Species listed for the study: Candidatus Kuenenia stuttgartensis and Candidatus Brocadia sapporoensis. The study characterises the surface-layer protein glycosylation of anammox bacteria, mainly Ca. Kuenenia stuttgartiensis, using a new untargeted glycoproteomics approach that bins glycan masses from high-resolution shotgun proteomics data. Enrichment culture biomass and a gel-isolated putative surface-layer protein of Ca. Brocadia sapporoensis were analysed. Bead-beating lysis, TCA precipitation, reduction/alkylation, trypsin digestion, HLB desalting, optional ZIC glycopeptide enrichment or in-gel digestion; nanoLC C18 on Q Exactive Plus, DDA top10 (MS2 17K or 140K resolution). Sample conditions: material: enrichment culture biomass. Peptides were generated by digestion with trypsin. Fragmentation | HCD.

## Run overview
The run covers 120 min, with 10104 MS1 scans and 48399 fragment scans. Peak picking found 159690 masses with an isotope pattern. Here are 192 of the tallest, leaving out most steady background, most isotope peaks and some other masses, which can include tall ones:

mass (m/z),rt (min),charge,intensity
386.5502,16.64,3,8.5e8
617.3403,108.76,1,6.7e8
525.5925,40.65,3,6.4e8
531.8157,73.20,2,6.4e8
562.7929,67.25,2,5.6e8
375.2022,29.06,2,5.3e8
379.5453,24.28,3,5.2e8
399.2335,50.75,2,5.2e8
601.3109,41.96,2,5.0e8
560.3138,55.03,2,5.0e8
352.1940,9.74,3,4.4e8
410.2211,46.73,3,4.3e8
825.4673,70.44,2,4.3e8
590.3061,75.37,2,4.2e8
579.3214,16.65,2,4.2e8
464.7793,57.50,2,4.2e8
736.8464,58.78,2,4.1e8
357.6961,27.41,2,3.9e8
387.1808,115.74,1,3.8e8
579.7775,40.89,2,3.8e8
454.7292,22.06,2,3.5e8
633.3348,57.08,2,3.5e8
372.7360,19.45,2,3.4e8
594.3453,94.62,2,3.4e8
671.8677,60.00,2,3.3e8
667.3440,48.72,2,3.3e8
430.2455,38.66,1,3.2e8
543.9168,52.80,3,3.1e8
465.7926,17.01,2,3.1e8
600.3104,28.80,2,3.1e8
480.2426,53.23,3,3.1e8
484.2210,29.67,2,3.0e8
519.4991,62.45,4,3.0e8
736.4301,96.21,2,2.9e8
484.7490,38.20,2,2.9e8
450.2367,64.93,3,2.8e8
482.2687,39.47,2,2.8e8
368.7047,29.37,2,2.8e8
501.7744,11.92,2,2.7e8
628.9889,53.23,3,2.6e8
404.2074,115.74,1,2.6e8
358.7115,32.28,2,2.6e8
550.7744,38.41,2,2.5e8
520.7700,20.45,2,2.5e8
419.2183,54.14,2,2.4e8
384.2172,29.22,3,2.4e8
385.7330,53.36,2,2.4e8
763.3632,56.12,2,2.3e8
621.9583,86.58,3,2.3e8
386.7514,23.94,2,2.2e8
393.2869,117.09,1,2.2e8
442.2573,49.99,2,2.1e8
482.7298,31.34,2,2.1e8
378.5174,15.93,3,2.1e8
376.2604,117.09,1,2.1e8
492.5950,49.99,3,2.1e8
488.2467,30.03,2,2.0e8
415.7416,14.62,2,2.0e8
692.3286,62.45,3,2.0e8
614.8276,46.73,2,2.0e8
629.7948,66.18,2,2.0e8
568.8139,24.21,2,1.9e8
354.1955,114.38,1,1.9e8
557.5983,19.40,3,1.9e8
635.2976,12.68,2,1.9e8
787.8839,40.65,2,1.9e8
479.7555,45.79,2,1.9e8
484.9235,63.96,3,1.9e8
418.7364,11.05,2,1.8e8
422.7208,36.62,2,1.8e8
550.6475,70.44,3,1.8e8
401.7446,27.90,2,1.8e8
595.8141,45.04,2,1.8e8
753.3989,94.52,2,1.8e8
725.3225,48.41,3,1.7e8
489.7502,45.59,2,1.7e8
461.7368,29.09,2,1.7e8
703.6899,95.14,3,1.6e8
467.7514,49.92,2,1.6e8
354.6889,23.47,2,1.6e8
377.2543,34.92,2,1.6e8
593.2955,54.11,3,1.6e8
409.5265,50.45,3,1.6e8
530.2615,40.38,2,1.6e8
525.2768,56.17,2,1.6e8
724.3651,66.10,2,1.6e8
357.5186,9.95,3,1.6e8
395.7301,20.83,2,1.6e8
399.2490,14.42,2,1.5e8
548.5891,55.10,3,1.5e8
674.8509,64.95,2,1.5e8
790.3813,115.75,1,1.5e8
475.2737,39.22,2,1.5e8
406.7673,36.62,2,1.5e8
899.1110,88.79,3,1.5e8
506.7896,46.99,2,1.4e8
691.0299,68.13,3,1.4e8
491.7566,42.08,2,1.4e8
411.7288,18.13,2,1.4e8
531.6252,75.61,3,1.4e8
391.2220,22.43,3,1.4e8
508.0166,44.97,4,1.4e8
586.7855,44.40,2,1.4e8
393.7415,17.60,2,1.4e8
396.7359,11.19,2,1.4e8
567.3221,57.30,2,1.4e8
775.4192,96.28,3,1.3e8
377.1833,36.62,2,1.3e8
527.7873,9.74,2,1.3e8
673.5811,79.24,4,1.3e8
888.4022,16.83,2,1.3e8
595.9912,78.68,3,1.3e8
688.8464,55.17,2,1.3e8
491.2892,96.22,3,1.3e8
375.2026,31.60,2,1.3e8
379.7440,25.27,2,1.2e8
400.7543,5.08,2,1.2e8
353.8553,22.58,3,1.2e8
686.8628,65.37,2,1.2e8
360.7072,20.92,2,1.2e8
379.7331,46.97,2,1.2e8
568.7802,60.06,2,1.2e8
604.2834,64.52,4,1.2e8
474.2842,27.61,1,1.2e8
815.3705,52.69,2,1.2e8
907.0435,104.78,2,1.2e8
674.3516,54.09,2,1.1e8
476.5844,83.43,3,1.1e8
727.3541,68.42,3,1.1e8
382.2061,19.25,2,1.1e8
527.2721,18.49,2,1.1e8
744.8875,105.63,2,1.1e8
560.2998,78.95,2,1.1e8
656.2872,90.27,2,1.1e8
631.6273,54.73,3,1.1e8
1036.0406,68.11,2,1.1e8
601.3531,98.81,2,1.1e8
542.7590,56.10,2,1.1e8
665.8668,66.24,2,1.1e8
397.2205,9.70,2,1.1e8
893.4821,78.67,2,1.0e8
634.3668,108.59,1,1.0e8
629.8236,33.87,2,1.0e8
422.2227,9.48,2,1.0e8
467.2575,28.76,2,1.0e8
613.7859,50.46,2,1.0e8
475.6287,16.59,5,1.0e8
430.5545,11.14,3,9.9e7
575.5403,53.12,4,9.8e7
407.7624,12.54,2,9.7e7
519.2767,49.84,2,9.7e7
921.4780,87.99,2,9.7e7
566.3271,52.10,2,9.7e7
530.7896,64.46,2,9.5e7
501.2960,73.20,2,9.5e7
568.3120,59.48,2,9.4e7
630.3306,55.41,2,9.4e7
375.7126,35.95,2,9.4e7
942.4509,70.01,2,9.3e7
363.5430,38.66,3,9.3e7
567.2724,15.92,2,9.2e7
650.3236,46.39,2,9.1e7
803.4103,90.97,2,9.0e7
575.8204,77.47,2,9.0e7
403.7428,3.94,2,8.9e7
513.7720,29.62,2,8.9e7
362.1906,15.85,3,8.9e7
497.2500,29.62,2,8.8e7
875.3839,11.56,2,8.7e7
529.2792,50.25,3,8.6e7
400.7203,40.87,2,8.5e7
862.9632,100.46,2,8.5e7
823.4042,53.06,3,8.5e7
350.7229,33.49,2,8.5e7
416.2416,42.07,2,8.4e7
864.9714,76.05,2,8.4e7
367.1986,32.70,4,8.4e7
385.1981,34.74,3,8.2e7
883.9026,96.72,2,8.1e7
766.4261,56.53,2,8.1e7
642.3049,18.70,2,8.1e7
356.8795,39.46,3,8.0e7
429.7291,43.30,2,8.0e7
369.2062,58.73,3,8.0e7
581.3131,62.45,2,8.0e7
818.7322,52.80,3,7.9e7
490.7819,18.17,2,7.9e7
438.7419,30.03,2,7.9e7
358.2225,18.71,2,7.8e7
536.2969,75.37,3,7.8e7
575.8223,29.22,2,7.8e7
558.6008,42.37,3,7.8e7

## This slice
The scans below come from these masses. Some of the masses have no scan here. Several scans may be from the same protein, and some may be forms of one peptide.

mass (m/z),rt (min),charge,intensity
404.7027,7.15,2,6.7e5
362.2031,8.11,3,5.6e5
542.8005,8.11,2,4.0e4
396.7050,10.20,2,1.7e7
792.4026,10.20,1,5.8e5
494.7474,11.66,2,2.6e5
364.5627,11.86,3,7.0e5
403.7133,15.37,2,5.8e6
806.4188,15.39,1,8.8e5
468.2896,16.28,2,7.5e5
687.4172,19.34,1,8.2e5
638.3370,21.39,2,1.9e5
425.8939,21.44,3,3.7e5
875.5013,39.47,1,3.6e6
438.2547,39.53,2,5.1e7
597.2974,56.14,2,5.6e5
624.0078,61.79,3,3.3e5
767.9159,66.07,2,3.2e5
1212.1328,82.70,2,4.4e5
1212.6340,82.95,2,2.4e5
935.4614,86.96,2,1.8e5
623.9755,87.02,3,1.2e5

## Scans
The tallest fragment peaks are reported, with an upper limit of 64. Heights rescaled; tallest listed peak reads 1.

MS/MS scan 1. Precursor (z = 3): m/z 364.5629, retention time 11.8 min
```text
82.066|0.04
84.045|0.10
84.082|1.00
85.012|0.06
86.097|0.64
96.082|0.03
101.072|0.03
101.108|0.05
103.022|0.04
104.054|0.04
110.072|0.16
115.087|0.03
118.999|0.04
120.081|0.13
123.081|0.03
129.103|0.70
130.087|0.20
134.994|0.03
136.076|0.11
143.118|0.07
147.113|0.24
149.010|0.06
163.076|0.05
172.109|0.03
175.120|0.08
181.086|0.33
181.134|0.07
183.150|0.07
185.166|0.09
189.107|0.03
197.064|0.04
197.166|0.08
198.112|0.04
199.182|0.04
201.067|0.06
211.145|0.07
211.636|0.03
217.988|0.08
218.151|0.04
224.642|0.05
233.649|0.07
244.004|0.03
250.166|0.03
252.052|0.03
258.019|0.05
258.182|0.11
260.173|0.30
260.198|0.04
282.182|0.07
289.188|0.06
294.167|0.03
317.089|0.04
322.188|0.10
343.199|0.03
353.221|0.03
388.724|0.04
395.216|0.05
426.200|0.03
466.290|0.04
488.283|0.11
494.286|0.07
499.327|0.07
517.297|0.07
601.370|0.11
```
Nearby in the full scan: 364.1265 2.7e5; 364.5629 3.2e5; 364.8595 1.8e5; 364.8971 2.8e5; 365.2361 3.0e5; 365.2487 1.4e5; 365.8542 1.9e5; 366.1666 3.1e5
Peak identities:
84.082: immonium K-NH3
86.097: immonium L/I
101.108: immonium K
110.072: immonium H
129.103: y1-H2O
130.087: y1-NH3
147.113: y1
189.107: b3-H2O++
198.112: b3++
218.151: y2
250.166: y5++
282.182: int PLA
289.188: y3
294.167: b2
353.221: int PLAA
395.216: b3
466.290: a4
494.286: b4
499.327: y5
Likeliest peptide: RHTVVPLAAK - firm, 99%
From: phosphoenolpyruvate carboxykinase (ATP) (pckA, A0A2C9CAQ9, Kuenenia stuttgartiensis)

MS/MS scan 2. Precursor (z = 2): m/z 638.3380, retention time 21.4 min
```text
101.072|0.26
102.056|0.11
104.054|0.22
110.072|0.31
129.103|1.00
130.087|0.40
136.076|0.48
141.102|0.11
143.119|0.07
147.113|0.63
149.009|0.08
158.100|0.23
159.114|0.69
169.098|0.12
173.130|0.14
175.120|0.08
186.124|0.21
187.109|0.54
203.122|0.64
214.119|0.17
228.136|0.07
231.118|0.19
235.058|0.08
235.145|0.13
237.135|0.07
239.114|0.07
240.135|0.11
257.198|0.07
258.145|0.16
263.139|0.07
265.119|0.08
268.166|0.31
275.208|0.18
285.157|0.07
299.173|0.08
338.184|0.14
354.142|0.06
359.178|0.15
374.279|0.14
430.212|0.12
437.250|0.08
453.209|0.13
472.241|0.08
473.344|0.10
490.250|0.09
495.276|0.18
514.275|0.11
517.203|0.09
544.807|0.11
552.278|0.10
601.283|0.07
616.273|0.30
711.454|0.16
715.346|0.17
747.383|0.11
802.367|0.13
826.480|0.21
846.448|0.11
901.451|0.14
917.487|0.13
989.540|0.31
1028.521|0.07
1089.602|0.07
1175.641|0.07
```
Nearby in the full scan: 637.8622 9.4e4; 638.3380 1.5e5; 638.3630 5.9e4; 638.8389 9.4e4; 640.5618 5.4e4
Peak identities:
101.072: immonium Q
102.056: immonium E
104.054: immonium M
129.103: y1-H2O
130.087: y1-NH3
147.113: y1
203.122: a2
231.118: b2
258.145: y2-H2O
299.173: int VQA
359.178: b3
430.212: b4
472.241: y4-H2O
490.250: y4
514.275: y9-H2O++
601.283: y5-H2O
747.383: y6
846.448: y7
901.451: b8
917.487: y8
1028.521: y9-NH3
Likeliest peptide: MVQAVKEDVEK - firm, 99%
From: Cytochrome c (KsCSTR_05400, Q1Q047, Kuenenia stuttgartiensis)
Likely co-fragmented peptide: VSVYDTHVVKK/2 at m/z 637.86, with b2 187.109, y2 275.208, y3 374.279, y4 473.344, y6 711.454, b7 802.367, y7 826.480, y8 989.540, y10 1175.641

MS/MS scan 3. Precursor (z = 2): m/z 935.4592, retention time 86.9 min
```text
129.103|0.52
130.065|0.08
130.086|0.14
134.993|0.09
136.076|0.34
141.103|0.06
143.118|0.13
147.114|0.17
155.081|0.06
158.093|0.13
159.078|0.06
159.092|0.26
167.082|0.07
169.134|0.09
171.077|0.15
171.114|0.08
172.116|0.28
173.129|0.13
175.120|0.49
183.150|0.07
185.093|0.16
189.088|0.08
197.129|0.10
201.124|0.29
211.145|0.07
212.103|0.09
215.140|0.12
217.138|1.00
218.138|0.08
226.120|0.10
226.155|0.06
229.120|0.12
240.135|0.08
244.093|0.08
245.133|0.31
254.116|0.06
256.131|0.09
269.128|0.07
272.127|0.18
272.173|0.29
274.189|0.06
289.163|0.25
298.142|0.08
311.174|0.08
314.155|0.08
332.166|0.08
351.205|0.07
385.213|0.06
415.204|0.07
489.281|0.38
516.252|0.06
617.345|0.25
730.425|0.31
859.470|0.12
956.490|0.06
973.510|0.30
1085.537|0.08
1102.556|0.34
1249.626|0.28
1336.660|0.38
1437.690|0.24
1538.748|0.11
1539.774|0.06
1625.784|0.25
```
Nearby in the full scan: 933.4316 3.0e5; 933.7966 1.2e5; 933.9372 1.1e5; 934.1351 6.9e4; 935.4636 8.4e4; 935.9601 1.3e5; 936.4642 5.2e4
Peak identities:
158.093: y1-NH3
171.077: int ST-H2O
173.129: int IS-CO
175.120: y1
189.088: int ST
201.124: int IS
217.138: a2
244.093: int EN
245.133: b2
289.163: y2
314.155: b3-H2O
332.166: b3
415.204: b4-H2O
489.281: y4
516.252: b5-H2O
617.345: y5
730.425: y6
859.470: y7
956.490: y8-NH3
973.510: y8
1085.537: y9-NH3
1102.556: y9
1249.626: y10
1336.660: y11
1538.748: y13
1625.784: y14
Likeliest peptide: MISTTSFENEIQSINR - firm, 99%
From: phosphoenolpyruvate carboxykinase (ATP) (pckA, A0A2C9CAQ9, Kuenenia stuttgartiensis)

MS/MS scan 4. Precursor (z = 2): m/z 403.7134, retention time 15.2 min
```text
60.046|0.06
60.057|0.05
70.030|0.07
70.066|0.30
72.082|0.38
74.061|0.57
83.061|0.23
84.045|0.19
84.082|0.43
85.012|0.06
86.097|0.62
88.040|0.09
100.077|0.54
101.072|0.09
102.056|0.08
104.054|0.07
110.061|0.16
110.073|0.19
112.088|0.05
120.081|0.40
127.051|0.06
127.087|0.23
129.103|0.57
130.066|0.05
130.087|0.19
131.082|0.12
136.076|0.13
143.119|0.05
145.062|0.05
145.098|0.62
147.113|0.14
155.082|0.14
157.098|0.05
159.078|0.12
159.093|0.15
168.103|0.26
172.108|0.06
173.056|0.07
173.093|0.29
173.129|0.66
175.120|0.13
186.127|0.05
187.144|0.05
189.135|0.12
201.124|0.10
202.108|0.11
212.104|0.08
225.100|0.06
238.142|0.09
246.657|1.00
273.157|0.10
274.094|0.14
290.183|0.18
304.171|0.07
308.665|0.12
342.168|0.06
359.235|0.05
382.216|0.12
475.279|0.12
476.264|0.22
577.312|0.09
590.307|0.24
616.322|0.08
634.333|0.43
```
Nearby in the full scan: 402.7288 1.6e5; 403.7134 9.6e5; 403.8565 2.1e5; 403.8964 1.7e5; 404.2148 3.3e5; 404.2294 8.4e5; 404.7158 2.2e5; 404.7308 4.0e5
Peak identities:
74.061: immonium T
145.098: a2
155.082: b2-H2O
159.093: immonium W
172.108: y1-NH3
173.093: b2
189.135: y1
212.104: b3-H2O
273.157: y2-NH3
290.183: y2
308.665: y5-H2O++
476.264: y3
577.312: y4
616.322: y5-H2O
634.333: y5
Likeliest peptide: ATGTWTR(+14.02) - good, 90%
From: Glutamate synthase (NADPH) large chain (KsCSTR_11170, Q1PYI0, Kuenenia stuttgartiensis)

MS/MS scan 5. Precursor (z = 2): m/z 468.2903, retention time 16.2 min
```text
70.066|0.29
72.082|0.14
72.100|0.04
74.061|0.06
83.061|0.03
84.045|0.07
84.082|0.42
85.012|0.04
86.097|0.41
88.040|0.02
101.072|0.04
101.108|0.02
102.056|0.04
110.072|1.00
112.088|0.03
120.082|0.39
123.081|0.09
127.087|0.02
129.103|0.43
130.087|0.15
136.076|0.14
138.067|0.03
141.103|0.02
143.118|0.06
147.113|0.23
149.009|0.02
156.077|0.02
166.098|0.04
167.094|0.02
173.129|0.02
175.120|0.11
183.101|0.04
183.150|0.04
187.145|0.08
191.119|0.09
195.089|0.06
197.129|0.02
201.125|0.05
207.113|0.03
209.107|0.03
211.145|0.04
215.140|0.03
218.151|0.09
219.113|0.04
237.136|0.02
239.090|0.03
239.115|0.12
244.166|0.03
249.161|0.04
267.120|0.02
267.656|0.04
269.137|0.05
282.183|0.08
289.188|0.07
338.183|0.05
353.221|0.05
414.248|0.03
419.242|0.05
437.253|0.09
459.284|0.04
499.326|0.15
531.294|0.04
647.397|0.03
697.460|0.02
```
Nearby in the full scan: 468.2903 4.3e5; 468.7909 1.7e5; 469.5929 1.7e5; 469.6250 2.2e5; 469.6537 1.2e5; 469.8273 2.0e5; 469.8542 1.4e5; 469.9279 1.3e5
Relative to scan 1, this peptide measures about 156.10 Da lighter. Shared peaks include that scan's y1, y2, y3 and y5. Moved by the same mass: scan 1's b3 to 239.115 (b2 here), b4 to 338.183 (b3 here).
Peak identities:
70.066: immonium P
72.082: immonium V
74.061: immonium T
84.082: immonium K-NH3
86.097: immonium L/I
101.108: immonium K
110.072: immonium H
129.103: y1-H2O
130.087: y1-NH3
147.113: y1
183.150: int PL-CO
197.129: int VP
201.125: y2-NH3
211.145: int PL
218.151: y2
239.115: b2
267.656: b5++
282.183: int PLA
289.188: y3
338.183: b3
353.221: int PLAA
419.242: b4-H2O
437.253: b4
459.284: precursor-H2O++
499.326: y5
697.460: y7
Likeliest peptide: HTVVPLAAK - firm, 99%
From: phosphoenolpyruvate carboxykinase (ATP) (pckA, A0A2C9CAQ9, Kuenenia stuttgartiensis)

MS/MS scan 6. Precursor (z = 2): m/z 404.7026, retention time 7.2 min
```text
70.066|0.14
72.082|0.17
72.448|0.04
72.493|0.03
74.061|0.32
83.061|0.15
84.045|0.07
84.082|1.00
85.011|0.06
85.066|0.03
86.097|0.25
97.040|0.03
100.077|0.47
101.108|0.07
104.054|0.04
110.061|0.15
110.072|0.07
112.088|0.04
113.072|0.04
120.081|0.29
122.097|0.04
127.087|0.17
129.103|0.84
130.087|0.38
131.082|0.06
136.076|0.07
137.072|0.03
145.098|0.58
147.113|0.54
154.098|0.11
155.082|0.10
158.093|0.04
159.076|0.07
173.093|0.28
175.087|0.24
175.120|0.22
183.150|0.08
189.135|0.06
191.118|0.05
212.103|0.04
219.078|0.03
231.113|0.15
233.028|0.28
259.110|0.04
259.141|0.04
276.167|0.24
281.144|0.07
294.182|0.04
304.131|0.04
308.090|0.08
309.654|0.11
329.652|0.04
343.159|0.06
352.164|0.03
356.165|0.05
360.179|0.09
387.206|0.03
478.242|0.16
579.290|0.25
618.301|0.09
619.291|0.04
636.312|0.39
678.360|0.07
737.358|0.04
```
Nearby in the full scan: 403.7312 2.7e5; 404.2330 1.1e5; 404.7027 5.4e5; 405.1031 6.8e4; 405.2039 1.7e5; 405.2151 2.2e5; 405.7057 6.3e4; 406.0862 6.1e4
Relative to scan 4, the neutral mass is about 1.98 Da heavier. Recurring here: scan 4's b2. Shifted by that mass: that scan's y3 to 478.242, y4 to 579.290, y5 to 636.312.
Peak identities:
74.061: immonium T
112.088: immonium R-NH3
145.098: a2
155.082: b2-H2O
158.093: y1-NH3
173.093: b2
175.120: y1
212.103: b3-H2O
259.141: y2-NH3
276.167: y2
281.144: y4-H2O++
309.654: y5-H2O++
360.179: y6-H2O++
478.242: y3
579.290: y4
618.301: y5-H2O
619.291: y5-NH3
636.312: y5
737.358: y6
Likeliest peptide: ATGTW(+15.99)TR - good, 90%
From: Glutamate synthase (NADPH) large chain (KsCSTR_11170, Q1PYI0, Kuenenia stuttgartiensis)

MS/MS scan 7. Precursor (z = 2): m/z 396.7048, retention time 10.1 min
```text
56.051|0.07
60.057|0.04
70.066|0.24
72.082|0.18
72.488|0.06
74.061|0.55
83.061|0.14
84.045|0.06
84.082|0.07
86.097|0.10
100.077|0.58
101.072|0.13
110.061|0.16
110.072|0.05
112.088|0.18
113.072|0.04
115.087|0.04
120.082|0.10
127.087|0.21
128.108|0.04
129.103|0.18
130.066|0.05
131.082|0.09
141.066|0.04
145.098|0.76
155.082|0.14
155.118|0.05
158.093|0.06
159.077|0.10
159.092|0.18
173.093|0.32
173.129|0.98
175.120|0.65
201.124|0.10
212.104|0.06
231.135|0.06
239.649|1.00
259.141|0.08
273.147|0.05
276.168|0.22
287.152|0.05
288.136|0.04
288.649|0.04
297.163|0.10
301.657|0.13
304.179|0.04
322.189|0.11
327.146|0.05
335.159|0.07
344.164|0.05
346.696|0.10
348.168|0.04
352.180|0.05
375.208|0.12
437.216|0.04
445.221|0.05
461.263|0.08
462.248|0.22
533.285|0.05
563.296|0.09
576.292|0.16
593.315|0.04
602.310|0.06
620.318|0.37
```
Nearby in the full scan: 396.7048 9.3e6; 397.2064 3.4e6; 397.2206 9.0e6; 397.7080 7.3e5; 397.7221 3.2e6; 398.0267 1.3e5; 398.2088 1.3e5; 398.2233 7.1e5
Against scan 4, this peptide measures about 14.02 Da lighter. Shared peaks include that scan's b2. Shifted by that mass: scan 4's y1 to 175.120, y2 to 276.168, y3 to 462.248, y4 to 563.296, y5 to 620.318.
Peak identities:
74.061: immonium T
112.088: immonium R-NH3
145.098: a2
155.082: b2-H2O
158.093: y1-NH3
159.092: immonium W
173.093: b2
175.120: y1
212.104: b3-H2O
259.141: y2-NH3
273.147: y4-H2O++
276.168: y2
301.657: y5-H2O++
352.180: y6-H2O++
445.221: y3-NH3
462.248: y3
563.296: y4
602.310: y5-H2O
620.318: y5
Likeliest peptide: ATGTWTR - firm, 99%
From: Glutamate synthase (NADPH) large chain (KsCSTR_11170, Q1PYI0, Kuenenia stuttgartiensis)

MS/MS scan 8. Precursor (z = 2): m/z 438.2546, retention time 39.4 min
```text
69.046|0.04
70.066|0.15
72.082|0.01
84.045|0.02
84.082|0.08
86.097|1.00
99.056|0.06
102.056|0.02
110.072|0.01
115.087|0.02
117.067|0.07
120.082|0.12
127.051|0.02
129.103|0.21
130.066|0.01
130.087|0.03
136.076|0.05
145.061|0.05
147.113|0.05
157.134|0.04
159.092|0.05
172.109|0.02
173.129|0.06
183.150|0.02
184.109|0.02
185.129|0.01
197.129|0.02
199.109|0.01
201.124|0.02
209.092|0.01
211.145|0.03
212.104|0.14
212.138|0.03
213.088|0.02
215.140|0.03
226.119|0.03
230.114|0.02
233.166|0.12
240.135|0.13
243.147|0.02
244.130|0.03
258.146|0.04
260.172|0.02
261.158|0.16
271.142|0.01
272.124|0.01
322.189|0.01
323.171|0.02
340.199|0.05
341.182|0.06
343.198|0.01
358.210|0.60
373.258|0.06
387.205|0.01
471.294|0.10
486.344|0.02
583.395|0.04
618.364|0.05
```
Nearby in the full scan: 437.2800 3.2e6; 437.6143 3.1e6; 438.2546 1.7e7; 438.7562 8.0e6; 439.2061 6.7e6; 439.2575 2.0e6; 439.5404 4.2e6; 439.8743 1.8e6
Peak identities:
70.066: immonium P
84.082: immonium K-NH3
86.097: immonium L/I
117.067: a2
120.082: immonium F
127.051: b2-H2O
129.103: y1-H2O
130.087: y1-NH3
145.061: b2
147.113: y1
173.129: int SL-CO
183.150: int IP-CO
184.109: int PN-CO
201.124: int SL
211.145: int IP
212.104: int PN
240.135: b3-H2O
243.147: y2-H2O
244.130: y2-NH3
258.146: b3
261.158: y2
340.199: y3-H2O
341.182: y3-NH3
358.210: y3
387.205: b4-H2O
471.294: y4
618.364: y5
Likeliest peptide: GSLFIPNK - firm, 99%
From: Glutamate synthase (NADPH) large chain (KsCSTR_11170, Q1PYI0, Kuenenia stuttgartiensis)

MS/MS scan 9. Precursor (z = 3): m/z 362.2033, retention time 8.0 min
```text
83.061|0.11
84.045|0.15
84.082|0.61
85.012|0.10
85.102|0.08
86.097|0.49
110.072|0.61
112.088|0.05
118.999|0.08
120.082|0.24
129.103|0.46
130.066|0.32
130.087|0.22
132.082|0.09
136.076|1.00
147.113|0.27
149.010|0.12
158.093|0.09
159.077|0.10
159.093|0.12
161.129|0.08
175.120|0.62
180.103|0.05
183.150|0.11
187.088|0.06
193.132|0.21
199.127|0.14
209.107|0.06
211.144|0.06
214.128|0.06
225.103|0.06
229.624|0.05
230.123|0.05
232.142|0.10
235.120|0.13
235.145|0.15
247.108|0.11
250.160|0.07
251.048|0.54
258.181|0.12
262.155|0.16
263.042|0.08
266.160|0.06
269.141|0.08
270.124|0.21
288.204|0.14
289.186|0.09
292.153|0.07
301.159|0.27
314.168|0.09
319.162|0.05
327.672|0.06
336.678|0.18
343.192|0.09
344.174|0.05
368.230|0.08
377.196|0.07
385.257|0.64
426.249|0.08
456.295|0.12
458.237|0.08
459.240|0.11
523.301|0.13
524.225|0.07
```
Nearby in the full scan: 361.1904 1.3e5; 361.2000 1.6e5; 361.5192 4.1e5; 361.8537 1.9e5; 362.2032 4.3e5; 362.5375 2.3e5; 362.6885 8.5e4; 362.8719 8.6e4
Peak identities:
84.045: immonium E-H2O
84.082: immonium K-NH3
86.097: immonium L/I
110.072: immonium H
112.088: immonium R-NH3
136.076: immonium Y
158.093: y1-NH3
175.120: y1
193.132: y3++
266.160: b2
288.204: y2
368.230: y3-NH3
385.257: y3
456.295: y4
Likeliest peptide: HKAEYAPIR - good, 95%
From: Cytochrome c (KsCSTR_05400, Q1Q047, Kuenenia stuttgartiensis)

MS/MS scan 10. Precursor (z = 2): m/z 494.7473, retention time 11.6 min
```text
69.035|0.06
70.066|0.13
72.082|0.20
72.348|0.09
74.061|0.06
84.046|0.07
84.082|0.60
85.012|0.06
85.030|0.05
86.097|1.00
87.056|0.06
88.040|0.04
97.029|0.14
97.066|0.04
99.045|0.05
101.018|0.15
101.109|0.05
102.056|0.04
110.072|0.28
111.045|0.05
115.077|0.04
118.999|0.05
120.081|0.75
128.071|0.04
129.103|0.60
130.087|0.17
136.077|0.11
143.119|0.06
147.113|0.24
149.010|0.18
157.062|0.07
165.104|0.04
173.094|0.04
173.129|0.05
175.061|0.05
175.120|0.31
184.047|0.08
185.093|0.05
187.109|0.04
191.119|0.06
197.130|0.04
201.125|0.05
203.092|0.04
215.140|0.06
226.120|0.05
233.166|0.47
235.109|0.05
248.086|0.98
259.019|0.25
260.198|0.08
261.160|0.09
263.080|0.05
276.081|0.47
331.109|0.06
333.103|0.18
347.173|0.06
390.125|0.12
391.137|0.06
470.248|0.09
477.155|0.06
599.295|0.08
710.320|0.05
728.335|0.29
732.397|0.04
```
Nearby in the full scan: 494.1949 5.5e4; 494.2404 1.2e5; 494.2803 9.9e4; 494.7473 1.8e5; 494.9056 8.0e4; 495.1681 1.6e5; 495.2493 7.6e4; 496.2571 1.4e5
Peak identities:
74.061: immonium T
84.046: immonium E-H2O
86.097: immonium L/I
102.056: immonium E
110.072: immonium H
120.081: immonium F
175.120: y1
233.166: a2
261.160: b2
470.248: y4
599.295: y5
710.320: y6-H2O
728.335: y6
Likeliest peptide: FIEETGHR - good, 95%
From: Putative formylglycine-generating enzyme (KsCSTR_06120, Q1PZW3, Kuenenia stuttgartiensis)

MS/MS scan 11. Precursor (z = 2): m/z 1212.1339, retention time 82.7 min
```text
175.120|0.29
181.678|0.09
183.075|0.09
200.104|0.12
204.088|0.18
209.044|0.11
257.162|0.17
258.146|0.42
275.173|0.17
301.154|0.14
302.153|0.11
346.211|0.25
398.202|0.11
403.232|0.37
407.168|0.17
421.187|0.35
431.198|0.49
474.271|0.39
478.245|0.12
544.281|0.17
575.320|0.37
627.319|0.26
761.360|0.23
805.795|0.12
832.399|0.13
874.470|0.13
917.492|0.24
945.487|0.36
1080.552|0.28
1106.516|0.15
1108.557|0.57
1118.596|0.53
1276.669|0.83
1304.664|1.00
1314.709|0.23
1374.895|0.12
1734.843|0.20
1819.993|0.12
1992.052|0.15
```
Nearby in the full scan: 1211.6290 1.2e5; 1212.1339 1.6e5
Peak identities:
200.104: int AQ
257.162: y2-H2O
258.146: y2-NH3
275.173: y2
301.154: int TAGA
302.153: int PFG
346.211: y3
403.232: y4
431.198: int PFGE
474.271: y5
478.245: b4
544.281: int PFGEI
575.320: y6
627.319: int PVPFGE
761.360: b7
832.399: b8
874.470: y9
917.492: a9
945.487: b9
1080.552: a10
1108.557: b10
1118.596: y11
1304.664: b12
1314.709: y13
1734.843: b16
Likeliest peptide: SAYRGPEAIYPVPFGEITAGAQK with an M+1 precursor - firm, 99%
From: Glutamate synthase (NADPH) large chain (KsCSTR_11170, Q1PYI0, Kuenenia stuttgartiensis)

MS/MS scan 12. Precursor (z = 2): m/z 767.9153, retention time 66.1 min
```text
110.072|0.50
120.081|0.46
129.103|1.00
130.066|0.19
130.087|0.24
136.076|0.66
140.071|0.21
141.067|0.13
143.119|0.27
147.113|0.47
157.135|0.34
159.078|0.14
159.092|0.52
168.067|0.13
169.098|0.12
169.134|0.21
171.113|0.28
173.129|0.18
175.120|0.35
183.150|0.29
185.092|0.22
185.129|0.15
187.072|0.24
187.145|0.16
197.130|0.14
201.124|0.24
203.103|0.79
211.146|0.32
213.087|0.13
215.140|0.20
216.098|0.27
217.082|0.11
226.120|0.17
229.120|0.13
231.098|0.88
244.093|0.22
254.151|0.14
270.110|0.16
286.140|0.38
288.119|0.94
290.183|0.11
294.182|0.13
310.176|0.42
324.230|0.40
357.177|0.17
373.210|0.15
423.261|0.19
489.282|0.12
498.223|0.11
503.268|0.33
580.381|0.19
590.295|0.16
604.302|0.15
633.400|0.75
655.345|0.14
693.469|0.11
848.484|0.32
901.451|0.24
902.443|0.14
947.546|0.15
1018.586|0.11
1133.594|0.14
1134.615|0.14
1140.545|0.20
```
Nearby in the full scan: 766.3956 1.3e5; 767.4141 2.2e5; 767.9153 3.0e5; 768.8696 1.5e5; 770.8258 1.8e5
Peak identities:
129.103: y1-H2O
130.087: y1-NH3
136.076: immonium Y
147.113: y1
203.103: a2
213.087: b2-H2O
231.098: b2
270.110: b3-H2O
286.140: int GLD
288.119: b3
310.176: y2
324.230: int PII
357.177: int GLDA
423.261: y3
498.223: b5-H2O
633.400: y5
848.484: y7
947.546: y8
1018.586: y9
Likeliest peptide: TEGLDAVSQPIIYK with an M+1 precursor - firm, 99%
From: phosphoenolpyruvate carboxykinase (ATP) (pckA, A0A2C9CAQ9, Kuenenia stuttgartiensis)

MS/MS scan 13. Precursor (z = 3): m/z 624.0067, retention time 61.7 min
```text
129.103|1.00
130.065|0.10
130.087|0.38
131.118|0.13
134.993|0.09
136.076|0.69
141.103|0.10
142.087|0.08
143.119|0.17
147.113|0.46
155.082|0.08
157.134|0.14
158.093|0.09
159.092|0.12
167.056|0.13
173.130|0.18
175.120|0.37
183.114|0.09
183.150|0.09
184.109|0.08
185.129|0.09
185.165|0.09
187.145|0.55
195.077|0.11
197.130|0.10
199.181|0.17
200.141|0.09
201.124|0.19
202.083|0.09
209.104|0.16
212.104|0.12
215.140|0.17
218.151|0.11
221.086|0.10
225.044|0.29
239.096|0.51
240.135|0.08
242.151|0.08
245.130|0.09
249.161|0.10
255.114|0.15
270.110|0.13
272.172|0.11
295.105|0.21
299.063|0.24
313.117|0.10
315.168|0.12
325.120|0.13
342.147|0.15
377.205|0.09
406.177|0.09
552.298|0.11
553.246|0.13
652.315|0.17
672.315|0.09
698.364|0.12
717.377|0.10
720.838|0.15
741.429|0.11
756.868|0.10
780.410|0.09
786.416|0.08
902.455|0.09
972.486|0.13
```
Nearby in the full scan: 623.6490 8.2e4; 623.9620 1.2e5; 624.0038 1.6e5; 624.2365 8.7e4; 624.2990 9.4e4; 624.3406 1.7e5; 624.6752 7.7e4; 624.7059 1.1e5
Peak identities:
129.103: y1-H2O
130.087: y1-NH3
147.113: y1
209.104: b2
552.298: b5-H2O
698.364: b6
741.429: y7
902.455: b8
Likeliest peptide: HALFTQFGNIAVHSTVK - good, 90%
From: phosphoenolpyruvate carboxykinase (ATP) (pckA, A0A2C9CAQ9, Kuenenia stuttgartiensis)

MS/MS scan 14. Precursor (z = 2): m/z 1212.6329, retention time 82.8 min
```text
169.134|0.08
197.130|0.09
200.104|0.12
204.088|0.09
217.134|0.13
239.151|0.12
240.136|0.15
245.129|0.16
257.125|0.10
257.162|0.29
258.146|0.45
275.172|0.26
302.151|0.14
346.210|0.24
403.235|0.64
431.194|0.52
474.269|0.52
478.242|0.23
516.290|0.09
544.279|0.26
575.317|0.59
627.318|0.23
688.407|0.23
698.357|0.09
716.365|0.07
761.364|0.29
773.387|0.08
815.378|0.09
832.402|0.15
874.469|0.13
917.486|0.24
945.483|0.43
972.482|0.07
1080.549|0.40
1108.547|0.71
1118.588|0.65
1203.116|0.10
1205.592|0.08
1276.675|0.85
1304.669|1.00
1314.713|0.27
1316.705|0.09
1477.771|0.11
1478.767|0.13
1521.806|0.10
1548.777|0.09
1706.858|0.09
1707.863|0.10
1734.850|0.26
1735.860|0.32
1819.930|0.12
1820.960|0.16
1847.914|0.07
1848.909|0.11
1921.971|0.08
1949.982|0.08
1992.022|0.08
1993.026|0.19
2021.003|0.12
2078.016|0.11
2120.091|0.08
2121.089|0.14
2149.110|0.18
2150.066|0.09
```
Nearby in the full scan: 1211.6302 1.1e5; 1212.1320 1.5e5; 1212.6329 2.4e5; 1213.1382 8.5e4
Peak identities:
169.134: int PV-CO
197.130: int PV
200.104: int AQ
217.134: int PF-CO
245.129: int PF
257.125: int GAQ
257.162: y2-H2O
258.146: y2-NH3
275.172: y2
302.151: int PFG
346.210: y3
403.235: y4
431.194: int PFGE
474.269: y5
478.242: b4
544.279: int PFGEI
575.317: y6
627.318: int PVPFGE
688.407: y7
761.364: b7
815.378: b8-NH3
832.402: b8
874.469: y9
917.486: a9
945.483: b9
1080.549: a10
1108.547: b10
1118.588: y11
1203.116: precursor-NH3++
1205.592: b11
1276.675: a12
1304.669: b12
1314.713: y13
1477.771: y14
1478.767: y14 13C
1548.777: b14
1706.858: a16
1707.863: a16 13C
1734.850: b16
1735.860: b16 13C
1847.914: b17
1848.909: b17 13C
Likeliest peptide: SAYRGPEAIYPVPFGEITAGAQK with an M+2 precursor - firm, 99%
From: Glutamate synthase (NADPH) large chain (KsCSTR_11170, Q1PYI0, Kuenenia stuttgartiensis)

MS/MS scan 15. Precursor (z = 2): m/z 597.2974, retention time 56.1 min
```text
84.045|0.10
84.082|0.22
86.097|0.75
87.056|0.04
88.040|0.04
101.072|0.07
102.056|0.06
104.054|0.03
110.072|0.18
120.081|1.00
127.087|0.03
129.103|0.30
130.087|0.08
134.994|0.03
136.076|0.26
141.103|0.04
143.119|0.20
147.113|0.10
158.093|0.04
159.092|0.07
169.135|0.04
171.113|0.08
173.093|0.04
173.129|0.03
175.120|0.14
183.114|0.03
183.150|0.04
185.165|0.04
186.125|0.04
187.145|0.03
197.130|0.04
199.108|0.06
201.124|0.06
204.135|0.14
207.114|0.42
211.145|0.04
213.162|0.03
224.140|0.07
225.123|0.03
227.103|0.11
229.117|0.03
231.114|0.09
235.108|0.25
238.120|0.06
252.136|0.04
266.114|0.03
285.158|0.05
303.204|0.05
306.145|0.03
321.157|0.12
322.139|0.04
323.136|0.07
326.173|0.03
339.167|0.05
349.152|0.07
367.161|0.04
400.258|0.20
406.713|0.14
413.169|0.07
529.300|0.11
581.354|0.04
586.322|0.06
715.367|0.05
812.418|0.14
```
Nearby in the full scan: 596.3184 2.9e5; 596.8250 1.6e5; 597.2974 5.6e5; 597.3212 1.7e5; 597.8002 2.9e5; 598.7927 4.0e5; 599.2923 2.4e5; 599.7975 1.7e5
Peak identities:
84.045: immonium E-H2O
84.082: immonium K-NH3
102.056: immonium E
120.081: immonium F
129.103: y1-H2O
130.087: y1-NH3
147.113: y1
186.125: y2-H2O
204.135: y2
207.114: a2
235.108: b2
303.204: y3
326.173: int EPV
400.258: y4
406.713: y8++
413.169: int PEGE
529.300: y5
586.322: y6
715.367: y7
812.418: y8
Likeliest peptide: SFFPEGEPVGK - firm, 99%
From: Cytochrome c (KsCSTR_05400, Q1Q047, Kuenenia stuttgartiensis)

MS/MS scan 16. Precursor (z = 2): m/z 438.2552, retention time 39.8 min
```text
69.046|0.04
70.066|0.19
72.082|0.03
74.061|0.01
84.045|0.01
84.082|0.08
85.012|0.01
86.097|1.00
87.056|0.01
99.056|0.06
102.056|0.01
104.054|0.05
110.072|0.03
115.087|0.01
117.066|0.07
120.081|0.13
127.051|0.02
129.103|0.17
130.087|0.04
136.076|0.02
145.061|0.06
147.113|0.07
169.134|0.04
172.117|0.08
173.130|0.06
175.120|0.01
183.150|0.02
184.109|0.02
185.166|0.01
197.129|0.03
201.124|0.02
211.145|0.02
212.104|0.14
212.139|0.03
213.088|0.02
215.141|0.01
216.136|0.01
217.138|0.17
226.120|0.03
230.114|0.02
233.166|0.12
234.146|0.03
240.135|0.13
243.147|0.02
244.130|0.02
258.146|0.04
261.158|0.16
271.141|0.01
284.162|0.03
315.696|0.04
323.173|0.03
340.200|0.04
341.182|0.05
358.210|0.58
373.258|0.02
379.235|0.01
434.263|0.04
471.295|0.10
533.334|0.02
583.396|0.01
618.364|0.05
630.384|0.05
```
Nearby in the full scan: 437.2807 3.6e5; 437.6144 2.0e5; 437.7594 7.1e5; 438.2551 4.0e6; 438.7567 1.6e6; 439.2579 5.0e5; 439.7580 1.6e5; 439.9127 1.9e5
The same precursor as scan 8 and at about the same time. The peaks in common include that scan's b2, b3, y1, y2, y3, y4 and y5.
Peak identities:
70.066: immonium P
84.082: immonium K-NH3
86.097: immonium L/I
87.056: immonium N
117.066: a2
120.081: immonium F
127.051: b2-H2O
129.103: y1-H2O
130.087: y1-NH3
145.061: b2
147.113: y1
173.130: int SL-CO
183.150: int IP-CO
184.109: int PN-CO
201.124: int SL
211.145: int IP
212.104: int PN
240.135: b3-H2O
243.147: y2-H2O
244.130: y2-NH3
258.146: b3
261.158: y2
340.200: y3-H2O
341.182: y3-NH3
358.210: y3
471.295: y4
618.364: y5
Likeliest peptide: GSLFIPNK - firm, 99%
From: Glutamate synthase (NADPH) large chain (KsCSTR_11170, Q1PYI0, Kuenenia stuttgartiensis)

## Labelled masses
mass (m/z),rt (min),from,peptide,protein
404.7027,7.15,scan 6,ATGTW(+15.99)TR,Glutamate synthase (NADPH) large chain (Q1PYI0)
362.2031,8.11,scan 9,HKAEYAPIR,Cytochrome c (Q1Q047)
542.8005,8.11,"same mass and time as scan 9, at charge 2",HKAEYAPIR,Cytochrome c (Q1Q047)
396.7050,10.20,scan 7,ATGTWTR,Glutamate synthase (NADPH) large chain (Q1PYI0)
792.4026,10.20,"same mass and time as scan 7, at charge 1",ATGTWTR,Glutamate synthase (NADPH) large chain (Q1PYI0)
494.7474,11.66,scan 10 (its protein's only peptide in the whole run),FIEETGHR,Putative formylglycine-generating enzyme (Q1PZW3) (rests on one peptide)
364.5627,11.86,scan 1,RHTVVPLAAK,pckA
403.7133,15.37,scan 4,ATGTWTR(+14.02),Glutamate synthase (NADPH) large chain (Q1PYI0)
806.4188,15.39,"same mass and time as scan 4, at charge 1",ATGTWTR(+14.02),Glutamate synthase (NADPH) large chain (Q1PYI0)
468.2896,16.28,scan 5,HTVVPLAAK,pckA
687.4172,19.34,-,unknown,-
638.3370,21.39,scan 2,MVQAVKEDVEK,Cytochrome c (Q1Q047)
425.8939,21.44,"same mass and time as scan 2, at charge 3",MVQAVKEDVEK,Cytochrome c (Q1Q047)
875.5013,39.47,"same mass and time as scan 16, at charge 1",GSLFIPNK,Glutamate synthase (NADPH) large chain (Q1PYI0)
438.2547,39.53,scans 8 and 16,GSLFIPNK,Glutamate synthase (NADPH) large chain (Q1PYI0)
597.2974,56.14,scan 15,SFFPEGEPVGK,Cytochrome c (Q1Q047)
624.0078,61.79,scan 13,HALFTQFGNIAVHSTVK,pckA
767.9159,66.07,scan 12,TEGLDAVSQPIIYK with an M+1 precursor,pckA
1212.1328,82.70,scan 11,SAYRGPEAIYPVPFGEITAGAQK with an M+1 precursor,Glutamate synthase (NADPH) large chain (Q1PYI0)
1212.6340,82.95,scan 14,SAYRGPEAIYPVPFGEITAGAQK with an M+2 precursor,Glutamate synthase (NADPH) large chain (Q1PYI0)
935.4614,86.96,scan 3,MISTTSFENEIQSINR,pckA
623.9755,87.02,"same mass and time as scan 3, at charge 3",MISTTSFENEIQSINR,pckA

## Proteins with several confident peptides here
- Scans 1, 3, 5, 12 and 13: 5 peptides of phosphoenolpyruvate carboxykinase (ATP) (pckA, A0A2C9CAQ9, Kuenenia stuttgartiensis). These scans cover residues 1-16, 42-58, 285-298 and 365-374 of its 550 residues.
- Scans 2, 9 and 15: 3 peptides of Cytochrome c (KsCSTR_05400, Q1Q047, Kuenenia stuttgartiensis). These scans cover residues 40-48, 90-100 and 117-127 of its 186 residues.
- Scans 4, 6, 7, 8, 11, 14 and 16: 3 peptides of Glutamate synthase (NADPH) large chain (KsCSTR_11170, Q1PYI0, Kuenenia stuttgartiensis). These scans cover residues 2-9, 12-18 and 46-68 of its 525 residues.